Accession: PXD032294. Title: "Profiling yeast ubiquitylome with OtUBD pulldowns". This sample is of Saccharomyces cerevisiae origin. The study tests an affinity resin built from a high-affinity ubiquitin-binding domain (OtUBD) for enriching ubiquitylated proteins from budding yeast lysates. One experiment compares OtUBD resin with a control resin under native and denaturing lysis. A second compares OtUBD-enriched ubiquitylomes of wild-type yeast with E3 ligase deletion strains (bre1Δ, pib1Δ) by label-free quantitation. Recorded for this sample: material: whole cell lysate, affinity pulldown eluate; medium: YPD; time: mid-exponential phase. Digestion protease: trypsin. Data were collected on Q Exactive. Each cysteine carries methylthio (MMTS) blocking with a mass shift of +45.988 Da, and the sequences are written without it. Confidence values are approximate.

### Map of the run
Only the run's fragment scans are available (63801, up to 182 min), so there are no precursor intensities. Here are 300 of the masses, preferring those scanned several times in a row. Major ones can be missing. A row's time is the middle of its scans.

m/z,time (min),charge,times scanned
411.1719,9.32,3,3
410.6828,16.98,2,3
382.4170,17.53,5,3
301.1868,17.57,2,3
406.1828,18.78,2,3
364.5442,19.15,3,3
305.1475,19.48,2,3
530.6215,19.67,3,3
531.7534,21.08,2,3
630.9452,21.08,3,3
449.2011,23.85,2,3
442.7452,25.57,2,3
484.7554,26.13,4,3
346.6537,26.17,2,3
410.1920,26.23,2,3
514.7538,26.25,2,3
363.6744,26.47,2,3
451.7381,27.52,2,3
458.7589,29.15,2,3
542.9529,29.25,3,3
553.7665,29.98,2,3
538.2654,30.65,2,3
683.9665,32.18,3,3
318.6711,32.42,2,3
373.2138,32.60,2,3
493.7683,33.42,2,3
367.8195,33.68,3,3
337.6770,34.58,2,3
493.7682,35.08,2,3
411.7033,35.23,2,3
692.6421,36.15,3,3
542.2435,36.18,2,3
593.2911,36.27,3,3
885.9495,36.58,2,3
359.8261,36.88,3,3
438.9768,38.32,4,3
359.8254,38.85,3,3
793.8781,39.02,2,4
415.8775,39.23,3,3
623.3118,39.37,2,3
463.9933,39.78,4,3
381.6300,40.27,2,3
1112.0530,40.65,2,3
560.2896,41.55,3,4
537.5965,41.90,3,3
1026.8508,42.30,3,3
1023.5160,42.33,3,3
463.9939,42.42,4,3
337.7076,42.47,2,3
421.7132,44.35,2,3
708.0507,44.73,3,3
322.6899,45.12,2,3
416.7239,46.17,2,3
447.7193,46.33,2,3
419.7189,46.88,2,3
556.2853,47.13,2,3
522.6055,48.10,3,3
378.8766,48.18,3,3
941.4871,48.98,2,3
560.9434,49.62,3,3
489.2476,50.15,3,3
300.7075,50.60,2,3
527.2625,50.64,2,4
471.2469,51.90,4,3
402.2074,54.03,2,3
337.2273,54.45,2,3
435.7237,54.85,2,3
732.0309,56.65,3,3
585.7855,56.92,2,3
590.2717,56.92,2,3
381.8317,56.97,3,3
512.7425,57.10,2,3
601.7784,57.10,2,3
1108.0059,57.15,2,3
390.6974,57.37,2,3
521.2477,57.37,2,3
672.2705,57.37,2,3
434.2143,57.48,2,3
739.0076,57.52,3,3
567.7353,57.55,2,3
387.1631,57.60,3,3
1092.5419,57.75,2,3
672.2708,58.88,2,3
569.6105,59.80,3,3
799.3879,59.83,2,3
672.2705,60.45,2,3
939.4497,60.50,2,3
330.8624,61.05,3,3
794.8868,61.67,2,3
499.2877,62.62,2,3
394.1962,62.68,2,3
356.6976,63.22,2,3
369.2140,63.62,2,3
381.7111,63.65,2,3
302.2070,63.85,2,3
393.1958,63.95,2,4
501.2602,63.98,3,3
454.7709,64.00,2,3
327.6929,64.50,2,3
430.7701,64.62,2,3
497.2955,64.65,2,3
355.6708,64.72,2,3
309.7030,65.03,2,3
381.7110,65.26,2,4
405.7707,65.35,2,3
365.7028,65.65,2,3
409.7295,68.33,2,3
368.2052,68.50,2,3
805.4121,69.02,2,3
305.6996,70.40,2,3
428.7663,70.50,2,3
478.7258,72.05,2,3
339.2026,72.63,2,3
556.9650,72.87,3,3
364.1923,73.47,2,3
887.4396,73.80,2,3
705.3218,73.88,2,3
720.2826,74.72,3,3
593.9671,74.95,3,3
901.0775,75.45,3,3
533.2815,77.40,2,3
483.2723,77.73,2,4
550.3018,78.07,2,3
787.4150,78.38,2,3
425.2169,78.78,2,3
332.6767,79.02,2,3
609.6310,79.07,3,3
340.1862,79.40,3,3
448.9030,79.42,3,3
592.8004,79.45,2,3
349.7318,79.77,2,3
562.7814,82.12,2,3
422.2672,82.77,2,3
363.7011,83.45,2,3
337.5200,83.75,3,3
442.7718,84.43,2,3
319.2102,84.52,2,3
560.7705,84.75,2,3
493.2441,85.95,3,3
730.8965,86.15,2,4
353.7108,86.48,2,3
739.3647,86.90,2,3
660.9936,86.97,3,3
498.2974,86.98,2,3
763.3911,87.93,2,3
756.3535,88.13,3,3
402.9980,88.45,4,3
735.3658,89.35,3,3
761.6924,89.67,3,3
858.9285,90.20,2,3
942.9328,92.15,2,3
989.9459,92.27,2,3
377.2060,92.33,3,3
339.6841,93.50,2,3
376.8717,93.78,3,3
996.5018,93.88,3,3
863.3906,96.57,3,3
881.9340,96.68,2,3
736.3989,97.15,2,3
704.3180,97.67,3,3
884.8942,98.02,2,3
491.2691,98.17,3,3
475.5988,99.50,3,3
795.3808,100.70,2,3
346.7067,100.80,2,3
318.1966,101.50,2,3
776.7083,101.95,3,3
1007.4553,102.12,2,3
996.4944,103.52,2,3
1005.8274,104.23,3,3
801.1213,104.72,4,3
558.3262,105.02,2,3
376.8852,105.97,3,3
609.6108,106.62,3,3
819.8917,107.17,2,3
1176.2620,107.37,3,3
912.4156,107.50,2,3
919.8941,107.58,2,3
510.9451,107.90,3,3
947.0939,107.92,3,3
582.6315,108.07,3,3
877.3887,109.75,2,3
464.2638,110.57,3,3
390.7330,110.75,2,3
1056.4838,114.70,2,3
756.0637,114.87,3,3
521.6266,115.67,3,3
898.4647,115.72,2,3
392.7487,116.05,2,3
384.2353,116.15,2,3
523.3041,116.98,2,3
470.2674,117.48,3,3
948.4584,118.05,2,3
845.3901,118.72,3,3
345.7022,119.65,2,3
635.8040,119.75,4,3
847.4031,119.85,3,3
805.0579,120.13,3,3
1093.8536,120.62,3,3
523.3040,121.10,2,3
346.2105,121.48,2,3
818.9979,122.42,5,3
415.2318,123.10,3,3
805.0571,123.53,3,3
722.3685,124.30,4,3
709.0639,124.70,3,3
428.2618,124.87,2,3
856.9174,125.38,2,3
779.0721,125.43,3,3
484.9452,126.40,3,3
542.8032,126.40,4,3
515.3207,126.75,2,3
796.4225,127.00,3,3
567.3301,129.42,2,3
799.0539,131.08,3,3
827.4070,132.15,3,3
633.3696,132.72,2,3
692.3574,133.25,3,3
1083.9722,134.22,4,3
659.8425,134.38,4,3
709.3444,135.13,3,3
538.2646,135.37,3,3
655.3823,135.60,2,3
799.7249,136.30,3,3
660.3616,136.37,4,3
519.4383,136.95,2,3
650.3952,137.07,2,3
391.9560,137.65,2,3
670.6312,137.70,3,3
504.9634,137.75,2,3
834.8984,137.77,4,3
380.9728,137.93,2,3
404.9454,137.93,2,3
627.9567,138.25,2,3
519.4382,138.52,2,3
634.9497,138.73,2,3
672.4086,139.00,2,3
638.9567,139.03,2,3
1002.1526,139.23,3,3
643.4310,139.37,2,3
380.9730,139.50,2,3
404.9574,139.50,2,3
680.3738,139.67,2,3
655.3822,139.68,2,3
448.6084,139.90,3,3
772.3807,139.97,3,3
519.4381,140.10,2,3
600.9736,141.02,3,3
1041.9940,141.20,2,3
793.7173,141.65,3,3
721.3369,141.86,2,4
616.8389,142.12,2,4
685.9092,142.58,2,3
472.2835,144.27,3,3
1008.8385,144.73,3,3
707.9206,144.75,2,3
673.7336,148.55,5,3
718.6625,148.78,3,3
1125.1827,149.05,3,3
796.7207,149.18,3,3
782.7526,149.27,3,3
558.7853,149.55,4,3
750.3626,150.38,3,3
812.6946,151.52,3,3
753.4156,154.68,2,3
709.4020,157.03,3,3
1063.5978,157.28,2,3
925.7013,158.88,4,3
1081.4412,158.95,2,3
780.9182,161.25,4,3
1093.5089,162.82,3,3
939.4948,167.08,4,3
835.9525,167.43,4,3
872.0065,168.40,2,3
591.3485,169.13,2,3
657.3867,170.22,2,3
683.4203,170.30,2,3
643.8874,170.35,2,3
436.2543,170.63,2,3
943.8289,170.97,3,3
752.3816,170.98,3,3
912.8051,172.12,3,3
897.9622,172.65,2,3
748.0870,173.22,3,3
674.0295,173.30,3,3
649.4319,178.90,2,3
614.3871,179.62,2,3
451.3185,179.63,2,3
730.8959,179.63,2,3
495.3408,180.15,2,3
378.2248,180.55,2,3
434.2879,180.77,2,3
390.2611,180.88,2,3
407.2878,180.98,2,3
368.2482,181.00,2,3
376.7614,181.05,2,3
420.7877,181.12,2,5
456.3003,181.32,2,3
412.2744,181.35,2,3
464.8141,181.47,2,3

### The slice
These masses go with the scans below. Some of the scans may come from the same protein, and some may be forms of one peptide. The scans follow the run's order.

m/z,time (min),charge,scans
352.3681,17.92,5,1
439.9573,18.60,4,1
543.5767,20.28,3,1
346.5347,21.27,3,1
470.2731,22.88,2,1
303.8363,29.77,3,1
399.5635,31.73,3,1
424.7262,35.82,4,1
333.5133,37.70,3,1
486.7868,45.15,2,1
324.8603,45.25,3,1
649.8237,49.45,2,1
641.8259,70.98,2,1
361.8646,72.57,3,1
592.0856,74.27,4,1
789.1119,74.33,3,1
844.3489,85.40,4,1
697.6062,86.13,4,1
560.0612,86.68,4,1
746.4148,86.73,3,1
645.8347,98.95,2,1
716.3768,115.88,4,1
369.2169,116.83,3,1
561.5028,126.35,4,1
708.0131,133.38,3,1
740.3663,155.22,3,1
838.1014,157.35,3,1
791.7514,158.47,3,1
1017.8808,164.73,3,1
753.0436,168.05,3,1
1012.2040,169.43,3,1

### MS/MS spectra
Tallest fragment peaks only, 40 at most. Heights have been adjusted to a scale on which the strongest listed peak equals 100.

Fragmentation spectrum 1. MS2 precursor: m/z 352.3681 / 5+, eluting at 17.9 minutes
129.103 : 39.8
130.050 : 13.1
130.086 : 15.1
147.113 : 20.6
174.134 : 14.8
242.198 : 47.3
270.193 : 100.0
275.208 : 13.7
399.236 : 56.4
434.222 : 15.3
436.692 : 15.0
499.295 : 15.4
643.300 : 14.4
Rank 1: RLEEDNDEEQSHKK selected as M+1
Confidence: high
Competing matches: none close
Assignments: y1 (147.113); y2 (275.208); y4 (499.295); b2 (270.193); b3 (399.236); b5 (643.300); b7²⁺ (436.692); y1-H2O (129.103); y1-NH3 (130.086); y7-H2O²⁺ (434.222); a2 (242.198)

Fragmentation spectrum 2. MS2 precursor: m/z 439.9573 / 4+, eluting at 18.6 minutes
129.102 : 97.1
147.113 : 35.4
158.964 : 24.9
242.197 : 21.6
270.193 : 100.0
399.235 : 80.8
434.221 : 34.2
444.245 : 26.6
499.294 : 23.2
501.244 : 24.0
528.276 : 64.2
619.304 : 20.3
Rank 1: RLEEDNDEEQSHKK
Confidence: fairly high
Competing matches: none close
Assignments: y1 (147.113); y4 (499.294); b2 (270.193); b3 (399.235); b4 (528.276); y1-H2O (129.102); y7-H2O²⁺ (434.221); a2 (242.197)

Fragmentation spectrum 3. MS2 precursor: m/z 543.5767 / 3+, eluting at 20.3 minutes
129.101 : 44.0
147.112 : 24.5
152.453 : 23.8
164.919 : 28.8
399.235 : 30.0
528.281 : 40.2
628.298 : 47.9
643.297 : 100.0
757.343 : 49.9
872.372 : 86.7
Relative to scan 2, this peptide measures about 128.09 Da lighter. The peaks in common include that scan's b3, b4 and y1.
Rank 1: RLEEDNDEEQSHK
Confidence: high
Competing matches: none close
Assignments: y1 (147.112); y5 (628.298); b3 (399.235); b4 (528.281); b5 (643.297); b6 (757.343); b7 (872.372); y1-H2O (129.101)

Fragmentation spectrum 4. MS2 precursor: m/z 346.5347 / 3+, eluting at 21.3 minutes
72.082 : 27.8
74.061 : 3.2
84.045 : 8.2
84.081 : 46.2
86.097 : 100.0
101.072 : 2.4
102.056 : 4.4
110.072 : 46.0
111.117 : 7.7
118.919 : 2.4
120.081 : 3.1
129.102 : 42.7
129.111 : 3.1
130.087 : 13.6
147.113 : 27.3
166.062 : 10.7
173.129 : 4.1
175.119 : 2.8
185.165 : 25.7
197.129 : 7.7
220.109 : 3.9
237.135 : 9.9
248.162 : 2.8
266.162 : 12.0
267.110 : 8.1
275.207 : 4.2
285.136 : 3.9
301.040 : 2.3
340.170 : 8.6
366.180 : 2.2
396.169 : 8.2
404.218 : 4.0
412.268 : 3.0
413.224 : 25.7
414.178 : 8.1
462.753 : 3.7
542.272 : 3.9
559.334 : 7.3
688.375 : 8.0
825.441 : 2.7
Rank 1: LVHEFHKK
Confidence: high
Competing matches: none close
Assignments: y1 (147.113); y1²⁺ (74.061); y2 (275.207); y3 (412.268); y4 (559.334); y5 (688.375); y6 (825.441); y6²⁺ (413.224); y7²⁺ (462.753); y1-H2O (129.102); y1-NH3 (130.087); y6-H2O²⁺ (404.218); a2 (185.165); internal VH (237.135); internal HK (266.162); internal HE (267.110); internal FH (285.136); internal VHE (366.180); internal HEF-H2O (396.169); internal HEF (414.178); internal EFHK (542.272); imm(V) (72.082); imm(E-H2O) (84.045); imm(K-NH3) (84.081); imm(L/I) (86.097); imm(E) (102.056); imm(H) (110.072); imm(F) (120.081)

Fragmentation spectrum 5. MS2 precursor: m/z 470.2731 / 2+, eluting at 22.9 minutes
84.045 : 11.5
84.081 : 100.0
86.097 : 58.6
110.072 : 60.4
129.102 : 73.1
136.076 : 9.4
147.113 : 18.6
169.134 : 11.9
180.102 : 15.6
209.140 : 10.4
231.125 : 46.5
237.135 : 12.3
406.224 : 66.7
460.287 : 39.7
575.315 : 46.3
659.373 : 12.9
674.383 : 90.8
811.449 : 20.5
Rank 1: KHVDIATR
Confidence: high
Competing matches: none close
Assignments: y4 (460.287); y5 (575.315); y6 (674.383); y7 (811.449); y7²⁺ (406.224); internal HV-CO (209.140); internal HV (237.135); imm(K-NH3) (84.081); imm(L/I) (86.097); imm(H) (110.072)

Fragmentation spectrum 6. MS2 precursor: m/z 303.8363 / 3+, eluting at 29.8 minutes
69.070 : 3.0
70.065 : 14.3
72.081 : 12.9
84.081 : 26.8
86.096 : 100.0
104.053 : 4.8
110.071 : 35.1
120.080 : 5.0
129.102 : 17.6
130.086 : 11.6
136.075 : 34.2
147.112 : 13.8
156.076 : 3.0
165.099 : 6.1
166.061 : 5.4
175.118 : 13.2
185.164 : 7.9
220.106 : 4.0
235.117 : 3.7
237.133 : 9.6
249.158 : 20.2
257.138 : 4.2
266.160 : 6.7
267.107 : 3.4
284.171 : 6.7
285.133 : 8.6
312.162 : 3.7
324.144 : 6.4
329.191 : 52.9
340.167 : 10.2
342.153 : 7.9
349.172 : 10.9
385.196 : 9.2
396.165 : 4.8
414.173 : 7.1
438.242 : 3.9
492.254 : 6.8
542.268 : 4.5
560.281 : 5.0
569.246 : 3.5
Compared with scan 4, the neutral mass is about 128.10 Da lighter. Shared peaks include scan 4's y1. Moved by the same mass, divided by the ion's charge: that scan's y3 to 284.171 (y2 here), y5 to 560.281 (y4 here), y6²⁺ to 349.172 (y5²⁺ here).
Rank 1: LVHEFHK
Confidence: high
Competing matches: none close
Assignments: y1 (147.112); y2 (284.171); y4 (560.281); y5²⁺ (349.172); y1-H2O (129.102); y1-NH3 (130.086); y2-H2O (266.160); y4-H2O (542.268); y5-H2O²⁺ (340.167); a2 (185.164); internal VH (237.133); internal FH-CO (257.138); internal HE (267.107); internal FH (285.133); imm(V) (72.081); imm(K-NH3) (84.081); imm(L/I) (86.096); imm(H) (110.071); imm(F) (120.080)

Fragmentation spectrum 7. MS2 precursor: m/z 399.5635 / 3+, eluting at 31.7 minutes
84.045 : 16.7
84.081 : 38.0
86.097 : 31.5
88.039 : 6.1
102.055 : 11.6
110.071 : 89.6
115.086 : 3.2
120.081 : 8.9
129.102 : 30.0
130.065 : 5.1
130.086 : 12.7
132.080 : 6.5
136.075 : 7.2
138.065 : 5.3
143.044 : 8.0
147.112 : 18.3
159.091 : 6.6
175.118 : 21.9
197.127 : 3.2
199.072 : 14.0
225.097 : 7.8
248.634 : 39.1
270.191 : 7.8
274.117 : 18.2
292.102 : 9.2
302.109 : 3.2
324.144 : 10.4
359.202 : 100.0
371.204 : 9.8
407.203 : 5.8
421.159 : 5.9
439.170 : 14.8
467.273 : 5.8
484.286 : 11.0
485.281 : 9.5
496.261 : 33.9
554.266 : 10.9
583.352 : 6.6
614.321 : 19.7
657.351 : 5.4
Rank 1: RIQSEVISHK
Confidence: high
Competing matches: none close
Assignments: y1 (147.112); y3 (371.204); y4 (484.286); y5 (583.352); b2 (270.191); b4 (485.281); b5 (614.321); y1-H2O (129.102); y1-NH3 (130.086); b4-H2O (467.273); imm(E-H2O) (84.045); imm(K-NH3) (84.081); imm(L/I) (86.097); imm(E) (102.055); imm(H) (110.071)

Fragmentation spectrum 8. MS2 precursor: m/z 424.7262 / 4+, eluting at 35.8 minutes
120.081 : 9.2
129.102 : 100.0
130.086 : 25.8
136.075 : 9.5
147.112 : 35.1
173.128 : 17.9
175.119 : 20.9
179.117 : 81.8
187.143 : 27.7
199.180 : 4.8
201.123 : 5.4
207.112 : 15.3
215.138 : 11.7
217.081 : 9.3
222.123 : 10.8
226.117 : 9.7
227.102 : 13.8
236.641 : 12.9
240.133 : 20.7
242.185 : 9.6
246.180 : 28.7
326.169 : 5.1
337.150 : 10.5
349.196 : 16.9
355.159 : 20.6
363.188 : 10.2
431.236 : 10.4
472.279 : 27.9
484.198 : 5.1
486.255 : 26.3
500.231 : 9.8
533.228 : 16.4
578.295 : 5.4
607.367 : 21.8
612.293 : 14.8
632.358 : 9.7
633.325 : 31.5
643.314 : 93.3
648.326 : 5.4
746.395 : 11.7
Rank 1: (-17.03)-QKDEKLPQHHPEVK
Confidence: high
Competing matches: none close
Assignments: y1 (147.112); y2 (246.180); y4 (472.279); y4²⁺ (236.641); y6 (746.395); y8²⁺ (486.255); b2 (240.133); b3 (355.159); b4 (484.198); b5 (612.293); b6²⁺ (363.188); y1-H2O (129.102); y1-NH3 (130.086); b2-H2O (222.123); b3-H2O (337.150); internal PEV (326.169); internal PQHH (500.231)

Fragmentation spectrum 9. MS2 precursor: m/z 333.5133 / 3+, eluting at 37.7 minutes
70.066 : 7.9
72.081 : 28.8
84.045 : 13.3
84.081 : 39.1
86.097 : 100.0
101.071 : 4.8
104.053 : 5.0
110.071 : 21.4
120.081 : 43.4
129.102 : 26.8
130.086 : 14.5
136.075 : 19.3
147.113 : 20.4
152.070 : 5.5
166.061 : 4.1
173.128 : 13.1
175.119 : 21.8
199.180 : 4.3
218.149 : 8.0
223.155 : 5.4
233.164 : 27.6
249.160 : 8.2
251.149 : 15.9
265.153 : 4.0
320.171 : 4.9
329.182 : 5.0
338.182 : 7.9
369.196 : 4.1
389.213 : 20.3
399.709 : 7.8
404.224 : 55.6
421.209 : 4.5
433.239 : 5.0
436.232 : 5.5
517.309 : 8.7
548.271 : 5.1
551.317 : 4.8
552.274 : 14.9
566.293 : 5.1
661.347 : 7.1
Rank 1: SLHLDSQAK
Confidence: high
Competing matches: none close
Assignments: y1 (147.113); y2 (218.149); y4 (433.239); y5 (548.271); y6 (661.347); y7²⁺ (399.709); b3 (338.182); b5 (566.293); y1-H2O (129.102); y1-NH3 (130.086); y3-NH3 (329.182); b3-H2O (320.171); a2 (173.128); imm(Q-NH3) (84.045); imm(K-NH3) (84.081); imm(L/I) (86.097); imm(Q) (101.071); imm(H) (110.071)

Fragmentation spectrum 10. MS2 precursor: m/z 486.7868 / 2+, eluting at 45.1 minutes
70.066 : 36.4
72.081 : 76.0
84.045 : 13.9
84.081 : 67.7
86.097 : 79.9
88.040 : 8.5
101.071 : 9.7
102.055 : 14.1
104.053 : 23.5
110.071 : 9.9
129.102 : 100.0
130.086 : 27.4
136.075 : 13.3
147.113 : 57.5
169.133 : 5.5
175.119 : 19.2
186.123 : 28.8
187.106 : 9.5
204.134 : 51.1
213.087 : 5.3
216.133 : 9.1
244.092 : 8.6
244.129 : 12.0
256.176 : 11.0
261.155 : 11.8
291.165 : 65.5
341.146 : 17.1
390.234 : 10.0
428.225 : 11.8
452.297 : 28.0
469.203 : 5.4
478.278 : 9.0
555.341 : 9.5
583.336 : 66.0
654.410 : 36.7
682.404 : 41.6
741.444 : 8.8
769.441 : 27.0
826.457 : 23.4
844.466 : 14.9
Rank 1: RVPVMVSGK
Confidence: high
Competing matches: none close
Assignments: y1 (147.113); y2 (204.134); y3 (291.165); y4 (390.234); b2 (256.176); b4 (452.297); b5 (583.336); b6 (682.404); b7 (769.441); b8 (826.457); y1-H2O (129.102); y1-NH3 (130.086); y2-H2O (186.123); y2-NH3 (187.106); a5 (555.341); a6 (654.410); a7 (741.444); internal VSG (244.129); imm(P) (70.066); imm(V) (72.081); imm(K-NH3) (84.081); imm(M) (104.053)

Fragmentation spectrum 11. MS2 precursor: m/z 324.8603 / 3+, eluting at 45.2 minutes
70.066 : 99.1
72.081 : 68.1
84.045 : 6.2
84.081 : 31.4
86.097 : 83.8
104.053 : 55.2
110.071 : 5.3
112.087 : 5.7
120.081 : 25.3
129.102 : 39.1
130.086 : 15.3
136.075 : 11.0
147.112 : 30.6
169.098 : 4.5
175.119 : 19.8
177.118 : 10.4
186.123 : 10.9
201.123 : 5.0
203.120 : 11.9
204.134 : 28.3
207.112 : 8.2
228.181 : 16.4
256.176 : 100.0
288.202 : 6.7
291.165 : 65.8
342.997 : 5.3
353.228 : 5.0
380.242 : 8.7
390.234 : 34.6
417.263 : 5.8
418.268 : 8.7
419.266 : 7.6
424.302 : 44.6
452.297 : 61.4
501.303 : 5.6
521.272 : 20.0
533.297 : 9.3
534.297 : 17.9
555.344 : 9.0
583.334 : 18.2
The same neutral mass as scan 10, at another charge and at about the same time. Shared peaks include that scan's b2, b4, b5, y1, y2, y3 and y4.
Rank 1: RVPVMVSGK
Confidence: high
Competing matches: none close
Assignments: y1 (147.112); y2 (204.134); y3 (291.165); y4 (390.234); y5 (521.272); b2 (256.176); b3 (353.228); b3²⁺ (177.118); b4 (452.297); b5 (583.334); y1-H2O (129.102); y1-NH3 (130.086); y2-H2O (186.123); b2-NH3²⁺ (120.081); a2 (228.181); a4 (424.302); a5 (555.344); imm(P) (70.066); imm(V) (72.081); imm(K-NH3) (84.081); imm(M) (104.053); imm(R-NH3) (112.087)

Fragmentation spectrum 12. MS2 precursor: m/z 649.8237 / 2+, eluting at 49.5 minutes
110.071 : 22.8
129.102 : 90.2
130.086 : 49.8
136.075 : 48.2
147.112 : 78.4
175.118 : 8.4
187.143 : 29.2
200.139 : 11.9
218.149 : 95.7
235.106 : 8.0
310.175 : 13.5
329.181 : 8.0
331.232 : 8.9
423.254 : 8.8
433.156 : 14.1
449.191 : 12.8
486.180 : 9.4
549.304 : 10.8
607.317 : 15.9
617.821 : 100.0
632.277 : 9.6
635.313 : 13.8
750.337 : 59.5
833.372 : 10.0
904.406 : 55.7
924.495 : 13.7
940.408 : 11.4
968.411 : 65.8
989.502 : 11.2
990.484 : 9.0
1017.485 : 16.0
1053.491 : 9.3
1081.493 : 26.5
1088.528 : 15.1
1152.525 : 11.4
Rank 1: RSEYVDM(+15.99)AIAK
Confidence: high
Competing matches: none close
Assignments: y1 (147.112); y2 (218.149); y3 (331.232); y5 (549.304); b5 (635.313); b6 (750.337); b7²⁺ (449.191); b8 (968.411); b9 (1081.493); b10 (1152.525); y1-H2O (129.102); y1-NH3 (130.086); y2-H2O (200.139); b7-CH4SO (833.372); b8-CH4SO (904.406); b10-CH4SO (1088.528); a5 (607.317); a8 (940.408); a9 (1053.491); parent-CH4SO²⁺ (617.821); imm(Y) (136.075)

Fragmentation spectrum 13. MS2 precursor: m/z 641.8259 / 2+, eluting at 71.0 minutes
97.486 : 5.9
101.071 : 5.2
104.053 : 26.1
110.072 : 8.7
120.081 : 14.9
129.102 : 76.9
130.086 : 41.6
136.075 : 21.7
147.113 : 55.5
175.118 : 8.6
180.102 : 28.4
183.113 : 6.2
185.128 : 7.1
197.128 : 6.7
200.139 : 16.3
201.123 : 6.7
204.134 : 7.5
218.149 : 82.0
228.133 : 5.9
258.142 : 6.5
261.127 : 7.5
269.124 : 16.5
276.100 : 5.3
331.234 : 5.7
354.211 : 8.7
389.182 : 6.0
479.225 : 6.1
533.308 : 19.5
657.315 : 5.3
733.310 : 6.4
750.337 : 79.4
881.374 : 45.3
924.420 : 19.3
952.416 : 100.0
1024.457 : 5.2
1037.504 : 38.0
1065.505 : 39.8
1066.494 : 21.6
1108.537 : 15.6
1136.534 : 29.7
Relative to scan 12, the neutral mass is about 16.00 Da lighter. The peaks in common include scan 12's b6, y1, y2 and y3. Moved by the same mass: that scan's b8 to 952.416, b9 to 1065.505, b10 to 1136.534, y5 to 533.308.
Rank 1: RSEYVDMAIAK
Confidence: high
Competing matches: none close
Assignments: y1 (147.113); y2 (218.149); y3 (331.234); y5 (533.308); b6 (750.337); b7 (881.374); b8 (952.416); b9 (1065.505); b10 (1136.534); y1-H2O (129.102); y1-NH3 (130.086); y2-H2O (200.139); y2-NH3 (201.123); y10-H2O (1108.537); b6-NH3 (733.310); a8 (924.420); a9 (1037.504); internal AI (185.128); imm(M) (104.053); imm(Y) (136.075)

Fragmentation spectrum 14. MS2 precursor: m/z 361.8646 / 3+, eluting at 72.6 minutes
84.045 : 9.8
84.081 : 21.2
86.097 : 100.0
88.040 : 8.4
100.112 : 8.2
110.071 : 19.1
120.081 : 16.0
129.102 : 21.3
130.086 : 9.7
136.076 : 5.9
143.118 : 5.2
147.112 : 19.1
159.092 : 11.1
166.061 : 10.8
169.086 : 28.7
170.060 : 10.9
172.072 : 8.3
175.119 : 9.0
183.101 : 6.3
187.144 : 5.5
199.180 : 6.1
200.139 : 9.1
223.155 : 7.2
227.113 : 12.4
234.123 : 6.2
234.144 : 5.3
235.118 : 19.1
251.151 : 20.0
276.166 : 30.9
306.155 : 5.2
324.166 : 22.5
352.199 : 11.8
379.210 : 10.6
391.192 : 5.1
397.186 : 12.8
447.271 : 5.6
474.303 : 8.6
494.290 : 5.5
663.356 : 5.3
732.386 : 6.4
Rank 1: TLHILDDTR
Confidence: high
Competing matches: none close
Assignments: y1 (175.119); y2 (276.166); y3 (391.192); y6 (732.386); b3 (352.199); b4-H2O (447.271); a2 (187.144); imm(L/I) (86.097); imm(D) (88.040); imm(H) (110.071)

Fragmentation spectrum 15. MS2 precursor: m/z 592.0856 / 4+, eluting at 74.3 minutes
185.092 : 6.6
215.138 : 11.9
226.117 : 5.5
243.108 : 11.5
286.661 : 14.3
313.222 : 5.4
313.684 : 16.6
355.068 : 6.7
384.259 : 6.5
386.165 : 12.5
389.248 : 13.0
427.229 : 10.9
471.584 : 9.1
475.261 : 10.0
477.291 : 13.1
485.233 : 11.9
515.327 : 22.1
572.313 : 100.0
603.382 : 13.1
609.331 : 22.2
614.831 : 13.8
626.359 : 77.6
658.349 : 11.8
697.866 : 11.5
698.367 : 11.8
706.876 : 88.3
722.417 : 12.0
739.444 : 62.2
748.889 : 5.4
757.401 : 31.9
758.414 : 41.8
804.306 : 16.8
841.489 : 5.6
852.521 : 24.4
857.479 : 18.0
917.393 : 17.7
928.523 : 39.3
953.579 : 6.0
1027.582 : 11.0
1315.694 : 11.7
Rank 1: KALANQLLTPSSNVSTHTLNKK
Confidence: high
Competing matches: none close
Assignments: y3 (389.248); y5 (603.382); y7 (841.489); y8 (928.523); y9 (1027.582); y11²⁺ (614.831); y12 (1315.694); y12²⁺ (658.349); y13²⁺ (706.876); y13³⁺ (471.584); y14²⁺ (757.401); b3 (313.222); b4 (384.259); b6 (626.359); b6²⁺ (313.684); b7 (739.444); b8 (852.521); b9 (953.579); b9²⁺ (477.291); y13-H2O²⁺ (697.866); y13-NH3²⁺ (698.367); y14-NH3²⁺ (748.889); b6-NH3 (609.331); b7-NH3 (722.417); internal PS (185.092); internal LT (215.138); internal NQ (243.108); internal PSSN (386.165); internal LANQ (427.229); internal PSSNV (485.233)

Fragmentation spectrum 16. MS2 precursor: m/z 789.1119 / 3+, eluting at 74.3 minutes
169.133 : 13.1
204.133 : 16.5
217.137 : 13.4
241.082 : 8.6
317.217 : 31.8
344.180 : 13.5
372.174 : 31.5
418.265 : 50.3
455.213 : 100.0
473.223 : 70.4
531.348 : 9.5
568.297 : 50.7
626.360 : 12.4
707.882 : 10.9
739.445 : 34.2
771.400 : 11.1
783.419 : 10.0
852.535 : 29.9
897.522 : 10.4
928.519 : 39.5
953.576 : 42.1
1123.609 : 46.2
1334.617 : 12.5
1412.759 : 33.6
Same neutral mass as scan 15, at another charge and at about the same time. Shared peaks include that scan's b6, b7, b8, b9 and y8.
Rank 1: KALANQLLTPSSNVSTHTLNKK
Confidence: low
Competing matches: none close
Assignments: y8 (928.519); y13 (1412.759); b6 (626.360); b7 (739.445); b8 (852.535); b9 (953.576)

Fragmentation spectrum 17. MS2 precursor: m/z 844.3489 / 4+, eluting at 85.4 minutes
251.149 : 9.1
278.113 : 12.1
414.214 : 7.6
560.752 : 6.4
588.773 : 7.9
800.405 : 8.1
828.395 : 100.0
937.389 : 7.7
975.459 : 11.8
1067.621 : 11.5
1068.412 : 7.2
Rank 1: LHYANTGAYNADFDGDEM(+15.99)NM(+15.99)HFPQNENAR
Confidence: low
Competing matches: none close
Assignments: y8 (975.459); b2 (251.149); b3 (414.214); b8 (828.395); b11²⁺ (588.773); a8 (800.405); internal YN (278.113)

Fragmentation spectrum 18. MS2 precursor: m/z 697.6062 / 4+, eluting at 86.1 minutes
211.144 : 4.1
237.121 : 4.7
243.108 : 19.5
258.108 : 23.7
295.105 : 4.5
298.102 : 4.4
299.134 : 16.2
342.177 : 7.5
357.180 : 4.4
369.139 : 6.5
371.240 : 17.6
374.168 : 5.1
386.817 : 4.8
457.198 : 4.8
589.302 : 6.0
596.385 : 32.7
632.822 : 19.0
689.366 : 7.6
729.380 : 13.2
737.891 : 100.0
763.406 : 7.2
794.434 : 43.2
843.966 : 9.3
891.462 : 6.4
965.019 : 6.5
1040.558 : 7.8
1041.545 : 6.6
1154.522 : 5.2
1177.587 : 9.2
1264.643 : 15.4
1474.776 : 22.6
Rank 1: STQGEAADVNQVLPISHSNNEPKPVR
Confidence: fairly high
Competing matches: none close
Assignments: y3 (371.240); y5 (596.385); y10²⁺ (589.302); y11 (1264.643); y11²⁺ (632.822); y12²⁺ (689.366); y13 (1474.776); y13²⁺ (737.891); y14²⁺ (794.434); y15²⁺ (843.966); y17²⁺ (965.019); b4 (374.168); y13-NH3²⁺ (729.380); b3-H2O (299.134); internal LP (211.144); internal NQ (243.108); internal GEA (258.108); internal VNQ (342.177)

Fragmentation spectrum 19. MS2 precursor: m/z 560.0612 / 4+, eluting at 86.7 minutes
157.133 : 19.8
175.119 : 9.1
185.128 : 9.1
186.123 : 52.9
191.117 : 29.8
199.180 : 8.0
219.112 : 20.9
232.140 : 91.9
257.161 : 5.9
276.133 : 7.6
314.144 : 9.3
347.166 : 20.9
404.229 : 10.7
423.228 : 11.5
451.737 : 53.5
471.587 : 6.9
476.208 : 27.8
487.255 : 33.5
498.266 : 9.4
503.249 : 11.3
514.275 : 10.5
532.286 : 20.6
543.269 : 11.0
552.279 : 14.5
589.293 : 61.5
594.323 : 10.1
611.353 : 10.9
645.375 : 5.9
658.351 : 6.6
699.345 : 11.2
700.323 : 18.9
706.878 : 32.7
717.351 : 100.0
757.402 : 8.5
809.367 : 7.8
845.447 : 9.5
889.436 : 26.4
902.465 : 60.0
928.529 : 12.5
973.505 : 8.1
Relative to scan 15, this peptide measures about 128.10 Da lighter. Recurring here: that scan's y8, y12²⁺, y13²⁺, y13³⁺ and y14²⁺. Moved by the same mass: scan 15's b3 to 185.128 (b2 here), b6 to 498.266 (b5 here), b7 to 611.353 (b6 here).
Rank 1: ALANQLLTPSSNVSTHTLNKK
Confidence: fairly high
Competing matches: none close
Assignments: y8 (928.529); y12²⁺ (658.351); y13²⁺ (706.878); y13³⁺ (471.587); y14²⁺ (757.402); b2 (185.128); b5 (498.266); b6 (611.353); b6-NH3 (594.323); b19-NH3²⁺ (973.505); a2 (157.133)

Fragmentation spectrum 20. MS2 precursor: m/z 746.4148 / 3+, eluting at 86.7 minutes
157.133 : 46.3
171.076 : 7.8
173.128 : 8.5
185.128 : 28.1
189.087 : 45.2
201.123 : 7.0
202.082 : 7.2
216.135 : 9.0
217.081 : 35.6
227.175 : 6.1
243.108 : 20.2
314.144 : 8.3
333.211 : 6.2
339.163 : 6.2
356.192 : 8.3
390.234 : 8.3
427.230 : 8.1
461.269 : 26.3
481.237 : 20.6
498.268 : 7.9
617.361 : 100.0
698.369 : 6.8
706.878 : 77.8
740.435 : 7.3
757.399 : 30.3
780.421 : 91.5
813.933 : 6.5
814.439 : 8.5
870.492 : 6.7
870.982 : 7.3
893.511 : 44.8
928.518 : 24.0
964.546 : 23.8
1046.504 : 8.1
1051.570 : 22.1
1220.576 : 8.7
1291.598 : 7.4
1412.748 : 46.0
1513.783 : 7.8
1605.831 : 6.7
The same neutral mass as scan 19, at another charge and at about the same time. The peaks in common include that scan's b2, b5, y8, y13²⁺ and y14²⁺.
Rank 1: ALANQLLTPSSNVSTHTLNKK
Confidence: fairly high
Competing matches: none close
Assignments: y6 (740.435); y8 (928.518); y13 (1412.748); y13²⁺ (706.878); y14 (1513.783); y14²⁺ (757.399); y15²⁺ (813.933); y16²⁺ (870.492); b2 (185.128); b5 (498.268); y13-NH3²⁺ (698.369); b5-NH3 (481.237); a2 (157.133); internal ANQ (314.144); internal NQL (356.192); internal LANQ (427.230); y15²⁺ 13C (814.439)

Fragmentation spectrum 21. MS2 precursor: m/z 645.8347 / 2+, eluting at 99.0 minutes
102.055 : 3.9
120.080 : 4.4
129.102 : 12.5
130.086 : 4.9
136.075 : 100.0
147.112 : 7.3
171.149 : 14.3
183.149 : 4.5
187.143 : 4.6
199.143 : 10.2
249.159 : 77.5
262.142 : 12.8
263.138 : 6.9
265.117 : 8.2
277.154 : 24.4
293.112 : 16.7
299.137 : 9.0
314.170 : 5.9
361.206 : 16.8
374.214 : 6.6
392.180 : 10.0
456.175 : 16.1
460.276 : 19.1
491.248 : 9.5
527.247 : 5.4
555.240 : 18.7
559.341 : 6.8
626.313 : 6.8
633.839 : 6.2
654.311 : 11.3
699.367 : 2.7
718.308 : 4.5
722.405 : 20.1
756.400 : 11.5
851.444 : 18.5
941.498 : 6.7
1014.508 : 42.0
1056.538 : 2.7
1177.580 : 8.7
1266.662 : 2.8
Rank 1: IYYEYVVVDK
Confidence: high
Competing matches: none close
Assignments: y1 (147.112); y2 (262.142); y3 (361.206); y4 (460.276); y5 (559.341); y6 (722.405); y7 (851.444); y8 (1014.508); y9 (1177.580); b2 (277.154); y1-H2O (129.102); y1-NH3 (130.086); a2 (249.159); internal VV-CO (171.149); internal VV (199.143); internal YV (263.138); internal YE-CO (265.117); internal YE (293.112); internal VVD (314.170); internal EYV (392.180); internal YYE (456.175); internal EYVV (491.248); internal YEYV (555.240); imm(E) (102.055); imm(Y) (136.075)

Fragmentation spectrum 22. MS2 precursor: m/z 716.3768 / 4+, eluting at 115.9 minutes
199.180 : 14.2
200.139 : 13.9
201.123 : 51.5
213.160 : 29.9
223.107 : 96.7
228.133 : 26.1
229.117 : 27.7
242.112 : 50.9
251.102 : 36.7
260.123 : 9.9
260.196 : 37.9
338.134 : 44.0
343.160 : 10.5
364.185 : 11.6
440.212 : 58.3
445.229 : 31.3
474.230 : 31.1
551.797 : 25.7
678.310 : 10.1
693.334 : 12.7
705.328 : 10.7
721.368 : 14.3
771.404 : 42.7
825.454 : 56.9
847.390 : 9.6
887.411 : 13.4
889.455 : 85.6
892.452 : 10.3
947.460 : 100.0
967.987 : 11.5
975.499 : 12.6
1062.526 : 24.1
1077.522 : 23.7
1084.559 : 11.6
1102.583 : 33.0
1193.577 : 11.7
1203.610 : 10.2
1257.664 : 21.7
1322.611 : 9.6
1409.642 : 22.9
Rank 1: KEYRPVDTIPLNDLESTPVM(+15.99)VNSAR selected as M+2
Confidence: low
Competing matches: none close
Assignments: y6 (693.334); y8 (889.455); y8²⁺ (445.229); y10 (1077.522); b9 (1102.583); b9²⁺ (551.797); b13²⁺ (771.404); b15²⁺ (892.452); b19²⁺ (1084.559); y8-CH4SO (825.454); internal LND (343.160); internal PLND (440.212)

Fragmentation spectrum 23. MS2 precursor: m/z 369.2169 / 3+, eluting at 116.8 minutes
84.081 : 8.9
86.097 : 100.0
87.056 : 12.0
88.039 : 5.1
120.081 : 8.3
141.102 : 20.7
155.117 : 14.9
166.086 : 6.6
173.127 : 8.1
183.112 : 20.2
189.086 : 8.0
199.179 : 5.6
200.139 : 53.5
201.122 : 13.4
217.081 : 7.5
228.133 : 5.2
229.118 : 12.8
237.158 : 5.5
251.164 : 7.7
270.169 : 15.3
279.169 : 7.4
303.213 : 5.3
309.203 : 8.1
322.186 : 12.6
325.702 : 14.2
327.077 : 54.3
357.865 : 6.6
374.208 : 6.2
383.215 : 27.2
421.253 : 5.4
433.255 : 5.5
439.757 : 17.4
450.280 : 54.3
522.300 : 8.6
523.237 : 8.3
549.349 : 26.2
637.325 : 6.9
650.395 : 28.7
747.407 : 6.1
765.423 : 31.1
Rank 1: NILDTVFRK
Confidence: high
Competing matches: none close
Assignments: y2 (303.213); y3 (450.280); y4 (549.349); y5 (650.395); y5²⁺ (325.702); y6 (765.423); y6²⁺ (383.215); y7²⁺ (439.757); b2 (228.133); y3-NH3 (433.255); y6-H2O (747.407); y6-H2O²⁺ (374.208); a1 (87.056); a2 (200.139); internal TV-CO (173.127); internal TV-H2O (183.112); internal DT-CO (189.086); internal TV (201.122); internal DT (217.081); internal LD (229.118); imm(K-NH3) (84.081); imm(L/I) (86.097); imm(D) (88.039); imm(F) (120.081)

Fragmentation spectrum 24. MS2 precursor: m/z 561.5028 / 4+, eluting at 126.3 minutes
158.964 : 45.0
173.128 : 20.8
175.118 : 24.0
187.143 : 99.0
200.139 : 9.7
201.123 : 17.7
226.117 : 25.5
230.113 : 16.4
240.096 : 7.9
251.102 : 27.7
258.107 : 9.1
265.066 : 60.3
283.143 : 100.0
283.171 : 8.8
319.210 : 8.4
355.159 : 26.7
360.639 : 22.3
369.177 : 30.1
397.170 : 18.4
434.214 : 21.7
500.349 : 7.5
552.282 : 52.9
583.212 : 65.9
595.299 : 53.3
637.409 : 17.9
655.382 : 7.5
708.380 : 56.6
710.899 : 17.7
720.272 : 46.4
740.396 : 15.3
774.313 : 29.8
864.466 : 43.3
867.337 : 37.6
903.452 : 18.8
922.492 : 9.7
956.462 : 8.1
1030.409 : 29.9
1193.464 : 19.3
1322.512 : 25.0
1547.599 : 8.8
Rank 1: FYSGIKPQEYYFHCMAGR
Confidence: high
Competing matches: none close
Assignments: y1 (175.118); y4 (434.214); y5 (583.212); y6 (720.272); y6²⁺ (360.639); y7 (867.337); y8 (1030.409); y9 (1193.464); y10 (1322.512); y12²⁺ (774.313); a2 (283.143); internal PQE (355.159)

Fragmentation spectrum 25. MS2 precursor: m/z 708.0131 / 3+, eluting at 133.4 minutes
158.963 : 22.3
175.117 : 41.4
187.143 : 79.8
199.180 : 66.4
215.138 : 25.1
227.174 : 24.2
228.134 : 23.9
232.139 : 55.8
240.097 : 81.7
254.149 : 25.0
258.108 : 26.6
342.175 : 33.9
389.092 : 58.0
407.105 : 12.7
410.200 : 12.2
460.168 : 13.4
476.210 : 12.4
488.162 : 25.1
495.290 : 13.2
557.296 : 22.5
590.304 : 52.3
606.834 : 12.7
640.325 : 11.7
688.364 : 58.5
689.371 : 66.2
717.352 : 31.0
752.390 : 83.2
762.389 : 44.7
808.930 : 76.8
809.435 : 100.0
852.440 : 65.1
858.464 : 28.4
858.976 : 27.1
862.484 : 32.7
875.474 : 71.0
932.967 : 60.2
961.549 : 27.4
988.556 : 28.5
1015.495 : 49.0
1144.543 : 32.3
Rank 1: EQCVLQYVFHSRPNLSR
Confidence: high
Competing matches: none close
Assignments: y1 (175.117); y9²⁺ (557.296); y10²⁺ (606.834); y11²⁺ (688.364); y12²⁺ (752.390); y13²⁺ (808.930); y14²⁺ (858.464); y15²⁺ (932.967); b2 (258.108); b3 (407.105); b2-H2O (240.097); b3-H2O (389.092); b4-H2O (488.162); y13²⁺ 13C (809.435)

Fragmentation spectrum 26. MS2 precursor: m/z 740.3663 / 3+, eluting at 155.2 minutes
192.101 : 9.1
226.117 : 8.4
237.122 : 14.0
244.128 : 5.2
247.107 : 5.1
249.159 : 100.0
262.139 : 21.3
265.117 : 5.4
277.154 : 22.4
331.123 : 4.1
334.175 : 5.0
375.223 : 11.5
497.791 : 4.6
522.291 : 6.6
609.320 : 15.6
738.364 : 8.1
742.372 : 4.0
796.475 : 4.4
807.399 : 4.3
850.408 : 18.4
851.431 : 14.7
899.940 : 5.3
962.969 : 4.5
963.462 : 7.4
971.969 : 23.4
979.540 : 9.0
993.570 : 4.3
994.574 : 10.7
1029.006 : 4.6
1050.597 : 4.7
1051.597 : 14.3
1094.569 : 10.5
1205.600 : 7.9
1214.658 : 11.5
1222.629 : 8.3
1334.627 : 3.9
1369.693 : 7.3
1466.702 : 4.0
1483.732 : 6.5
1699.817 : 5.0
Rank 1: YLGSVSENFQDKLESFLDK
Confidence: high
Competing matches: none close
Assignments: y2 (262.139); y3 (375.223); y4 (522.291); y5 (609.320); y6 (738.364); y8 (979.540); y9 (1094.569); y10 (1222.629); y11 (1369.693); y12 (1483.732); y12²⁺ (742.372); y14 (1699.817); y15²⁺ (899.940); y17²⁺ (971.969); b2 (277.154); b3 (334.175); y2-H2O (244.128); y10-NH3 (1205.600); y12-NH3 (1466.702); y17-H2O²⁺ (962.969); y17-NH3²⁺ (963.462); a2 (249.159); internal SEN (331.123)

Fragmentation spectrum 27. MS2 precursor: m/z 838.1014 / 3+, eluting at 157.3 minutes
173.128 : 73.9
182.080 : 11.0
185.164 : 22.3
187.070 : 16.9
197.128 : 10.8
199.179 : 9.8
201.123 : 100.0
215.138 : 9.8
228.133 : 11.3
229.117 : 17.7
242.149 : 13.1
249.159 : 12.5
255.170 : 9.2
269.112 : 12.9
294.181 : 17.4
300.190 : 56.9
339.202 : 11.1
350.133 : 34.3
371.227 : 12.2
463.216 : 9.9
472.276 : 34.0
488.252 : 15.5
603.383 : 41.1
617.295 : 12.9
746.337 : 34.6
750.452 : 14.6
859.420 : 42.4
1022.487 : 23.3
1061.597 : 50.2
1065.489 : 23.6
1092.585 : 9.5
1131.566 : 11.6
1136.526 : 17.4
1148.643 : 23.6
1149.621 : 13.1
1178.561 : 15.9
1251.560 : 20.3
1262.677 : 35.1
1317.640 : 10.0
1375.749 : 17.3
Rank 1: SILGVSILDSFM(+15.99)YNQDLKPVEK
Confidence: low
Competing matches: none close
Assignments: y4 (472.276); b2 (201.123); b4 (371.227); y4-NH3²⁺ (228.133); a2 (173.128); internal VSI (300.190); internal DSF (350.133); internal LDSF (463.216)

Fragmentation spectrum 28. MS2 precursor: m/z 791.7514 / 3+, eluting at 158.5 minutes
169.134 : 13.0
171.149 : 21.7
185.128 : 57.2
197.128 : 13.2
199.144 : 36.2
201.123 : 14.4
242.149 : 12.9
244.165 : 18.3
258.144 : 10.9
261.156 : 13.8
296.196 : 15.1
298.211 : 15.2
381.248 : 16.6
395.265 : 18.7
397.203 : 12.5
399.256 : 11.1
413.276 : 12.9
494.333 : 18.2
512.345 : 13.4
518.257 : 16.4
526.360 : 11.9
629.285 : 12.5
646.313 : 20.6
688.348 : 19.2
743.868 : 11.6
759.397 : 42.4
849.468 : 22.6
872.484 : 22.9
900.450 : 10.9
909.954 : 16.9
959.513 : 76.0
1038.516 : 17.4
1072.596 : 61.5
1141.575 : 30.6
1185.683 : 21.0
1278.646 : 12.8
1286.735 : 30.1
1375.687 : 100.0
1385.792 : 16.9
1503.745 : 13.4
Rank 1: IALGSLTDVQPHGSAFSWAFLR
Confidence: fairly high
Competing matches: none close
Assignments: y10 (1141.575); y11 (1278.646); y12 (1375.687); y12²⁺ (688.348); y13 (1503.745); y16²⁺ (909.954); y19²⁺ (1038.516); b2 (185.128); b3 (298.211); y13-NH3²⁺ (743.868); internal ALG (242.149); internal LGS (258.144)

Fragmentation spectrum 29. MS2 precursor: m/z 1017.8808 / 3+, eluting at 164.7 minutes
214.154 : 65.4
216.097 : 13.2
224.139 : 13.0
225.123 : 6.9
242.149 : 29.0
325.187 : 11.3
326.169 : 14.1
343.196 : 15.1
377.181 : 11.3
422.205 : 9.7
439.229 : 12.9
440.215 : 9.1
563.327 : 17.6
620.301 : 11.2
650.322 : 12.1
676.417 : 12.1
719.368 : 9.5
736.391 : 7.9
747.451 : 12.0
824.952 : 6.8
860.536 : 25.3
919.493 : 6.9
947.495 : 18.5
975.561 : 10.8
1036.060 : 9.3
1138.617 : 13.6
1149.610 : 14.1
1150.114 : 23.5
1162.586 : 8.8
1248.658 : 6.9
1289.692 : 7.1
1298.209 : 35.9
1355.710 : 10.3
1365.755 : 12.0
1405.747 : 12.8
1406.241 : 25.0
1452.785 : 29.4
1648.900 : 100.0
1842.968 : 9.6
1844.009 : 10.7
Rank 1: QITNPTVLDNLGHPVSGGLYDLALGAFLR
Confidence: high
Competing matches: none close
Assignments: y5 (563.327); y6 (676.417); y7 (747.451); y8 (860.536); y9 (975.561); y10 (1138.617); y13 (1365.755); y14 (1452.785); y16 (1648.900); y16²⁺ (824.952); y18 (1842.968); y22²⁺ (1149.610); y25²⁺ (1298.209); y27²⁺ (1405.747); b2 (242.149); b3 (343.196); y25-NH3²⁺ (1289.692); b2-H2O (224.139); b2-NH3 (225.123); b3-H2O (325.187); b3-NH3 (326.169); b4-H2O (439.229); b4-NH3 (440.215); b7-H2O (736.391); b12-H2O (1248.658); a2 (214.154); internal TN (216.097); y22²⁺ 13C (1150.114); y27²⁺ 13C (1406.241)

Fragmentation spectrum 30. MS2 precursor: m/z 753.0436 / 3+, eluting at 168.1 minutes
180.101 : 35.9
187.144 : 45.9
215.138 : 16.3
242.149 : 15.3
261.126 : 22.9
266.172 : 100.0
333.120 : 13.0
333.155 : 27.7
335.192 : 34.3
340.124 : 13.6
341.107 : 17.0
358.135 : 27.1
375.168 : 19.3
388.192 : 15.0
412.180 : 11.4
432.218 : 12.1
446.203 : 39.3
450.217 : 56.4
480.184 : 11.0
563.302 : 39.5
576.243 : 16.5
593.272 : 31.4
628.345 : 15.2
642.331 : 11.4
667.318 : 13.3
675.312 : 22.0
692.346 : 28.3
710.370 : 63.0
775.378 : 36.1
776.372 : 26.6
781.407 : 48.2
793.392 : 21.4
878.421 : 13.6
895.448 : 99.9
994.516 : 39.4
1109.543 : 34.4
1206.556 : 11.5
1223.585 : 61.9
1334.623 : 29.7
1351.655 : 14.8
Rank 1: LM(+15.99)NAFVTIQNDVNAFIDSTK
Confidence: high
Competing matches: none close
Assignments: y3 (335.192); y4 (450.217); y5 (563.302); y6 (710.370); y7 (781.407); y8 (895.448); y9 (994.516); y10 (1109.543); y11 (1223.585); y12 (1351.655); b2 (261.126); b3 (375.168); b4 (446.203); b5 (593.272); b6 (692.346); b7 (793.392); y8-NH3 (878.421); y11-NH3 (1206.556); y12-NH3 (1334.623); y12-H2O²⁺ (667.318); b5-NH3 (576.243); b6-CH4SO (628.345); b6-NH3 (675.312); b7-H2O (775.378); internal TI-CO (187.144); internal TI (215.138); internal IQ (242.149); internal M(+15.99)NA (333.120); internal NAF (333.155); internal QND (358.135)

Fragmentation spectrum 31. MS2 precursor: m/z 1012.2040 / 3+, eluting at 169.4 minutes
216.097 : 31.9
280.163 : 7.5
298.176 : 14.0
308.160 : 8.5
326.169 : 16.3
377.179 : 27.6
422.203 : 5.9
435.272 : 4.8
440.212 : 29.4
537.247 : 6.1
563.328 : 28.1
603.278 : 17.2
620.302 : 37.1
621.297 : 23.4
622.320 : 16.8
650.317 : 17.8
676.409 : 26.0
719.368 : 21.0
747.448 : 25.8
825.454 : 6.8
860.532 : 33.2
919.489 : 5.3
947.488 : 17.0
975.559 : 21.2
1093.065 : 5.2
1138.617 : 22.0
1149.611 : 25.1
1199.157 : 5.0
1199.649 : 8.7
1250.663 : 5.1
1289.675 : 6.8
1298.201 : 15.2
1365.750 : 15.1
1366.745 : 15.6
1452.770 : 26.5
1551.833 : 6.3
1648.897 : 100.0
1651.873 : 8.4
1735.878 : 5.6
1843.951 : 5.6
Against scan 29, the neutral mass is about 17.03 Da lighter. Shared peaks include that scan's y8, y9, y10, y13, y14, y16, y22²⁺ and y25²⁺. Shifted by that mass: scan 29's b3 to 326.169.
Rank 1: (-17.03)-QITNPTVLDNLGHPVSGGLYDLALGAFLR
Confidence: high
Competing matches: none close
Assignments: y3 (435.272); y5 (563.328); y6 (676.409); y7 (747.448); y8 (860.532); y9 (975.559); y10 (1138.617); y13 (1365.750); y14 (1452.770); y15 (1551.833); y16 (1648.897); y21²⁺ (1093.065); y22²⁺ (1149.611); y23²⁺ (1199.157); y25²⁺ (1298.201); b3 (326.169); b4 (440.212); y25-NH3²⁺ (1289.675); b3-H2O (308.160); b4-H2O (422.203); b6-H2O (620.302); b7-H2O (719.368); b9-H2O (947.488); a3 (298.176); internal TN (216.097); y23²⁺ 13C (1199.649); y13 13C (1366.745)

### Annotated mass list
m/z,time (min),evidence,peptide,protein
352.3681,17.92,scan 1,RLEEDNDEEQSHKK selected as M+1,RPA190
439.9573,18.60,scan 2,RLEEDNDEEQSHKK,RPA190
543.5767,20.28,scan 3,RLEEDNDEEQSHK,RPA190
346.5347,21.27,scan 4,LVHEFHKK,RPA190
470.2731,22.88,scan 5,KHVDIATR,PEP8
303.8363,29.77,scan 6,LVHEFHK,RPA190
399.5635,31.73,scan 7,RIQSEVISHK,MET22
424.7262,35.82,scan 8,(-17.03)-QKDEKLPQHHPEVK,SCM4
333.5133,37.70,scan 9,SLHLDSQAK,MET22
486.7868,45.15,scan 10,RVPVMVSGK,RPA190
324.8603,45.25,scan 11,RVPVMVSGK,RPA190
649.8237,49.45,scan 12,RSEYVDM(+15.99)AIAK,RPA190
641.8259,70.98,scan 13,RSEYVDMAIAK,RPA190
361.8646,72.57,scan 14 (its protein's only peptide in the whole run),TLHILDDTR,PCL8 (rests on one peptide)
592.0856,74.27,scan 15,KALANQLLTPSSNVSTHTLNKK,RPA190
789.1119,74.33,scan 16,KALANQLLTPSSNVSTHTLNKK (uncertain),"RPA190, if the peptide is right"
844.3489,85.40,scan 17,LHYANTGAYNADFDGDEM(+15.99)NM(+15.99)HFPQNENAR (uncertain),"RPA190, if the peptide is right"
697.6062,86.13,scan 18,STQGEAADVNQVLPISHSNNEPKPVR,PEP8
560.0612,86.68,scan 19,ALANQLLTPSSNVSTHTLNKK,RPA190
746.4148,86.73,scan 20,ALANQLLTPSSNVSTHTLNKK,RPA190
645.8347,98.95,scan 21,IYYEYVVVDK,FUR4
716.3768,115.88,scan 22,KEYRPVDTIPLNDLESTPVM(+15.99)VNSAR selected as M+2 (uncertain),"YCR061W, if the peptide is right"
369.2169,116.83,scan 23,NILDTVFRK,RPA190
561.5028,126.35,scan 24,FYSGIKPQEYYFHCMAGR,RPA190
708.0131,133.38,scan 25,EQCVLQYVFHSRPNLSR,RPA190
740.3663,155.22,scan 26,YLGSVSENFQDKLESFLDK,RPA190
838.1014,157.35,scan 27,SILGVSILDSFM(+15.99)YNQDLKPVEK (uncertain),"FUR4, if the peptide is right"
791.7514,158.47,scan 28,IALGSLTDVQPHGSAFSWAFLR,FUR4
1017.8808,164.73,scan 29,QITNPTVLDNLGHPVSGGLYDLALGAFLR,RPA190
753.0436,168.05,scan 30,LM(+15.99)NAFVTIQNDVNAFIDSTK,RPA190
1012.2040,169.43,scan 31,(-17.03)-QITNPTVLDNLGHPVSGGLYDLALGAFLR,RPA190

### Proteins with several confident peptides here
- Scans 1, 2, 3, 4, 6, 10, 11, 12, 13, 15, 19, 20, 23, 24, 25, 26, 29, 30 and 31: 14 peptides of DNA-directed RNA polymerase I subunit RPA190 (RPA190, P10964). These scans cover residues 31-59, 185-195, 219-226, 322-347, 423-442, 555-576, 956-964, 986-1003, 1132-1150 and 1364-1377 of its 1664 residues. Scans 16 and 17 may belong here too.
- Scans 5 and 18: 2 peptides of Carboxypeptidase Y-deficient protein 8 (PEP8, P40335). These scans cover residues 22-29 and 223-248 of its 379 residues.
- Scans 7 and 9: 2 peptides of 3'(2'),5'-bisphosphate nucleotidase (MET22, P32179). These scans cover residues 23-32 and 259-267 of its 357 residues.
- Scans 21 and 28: 2 peptides of Uracil permease (FUR4, P05316). These scans cover residues 75-84 and 295-316 of its 633 residues. Scan 27 may belong here too.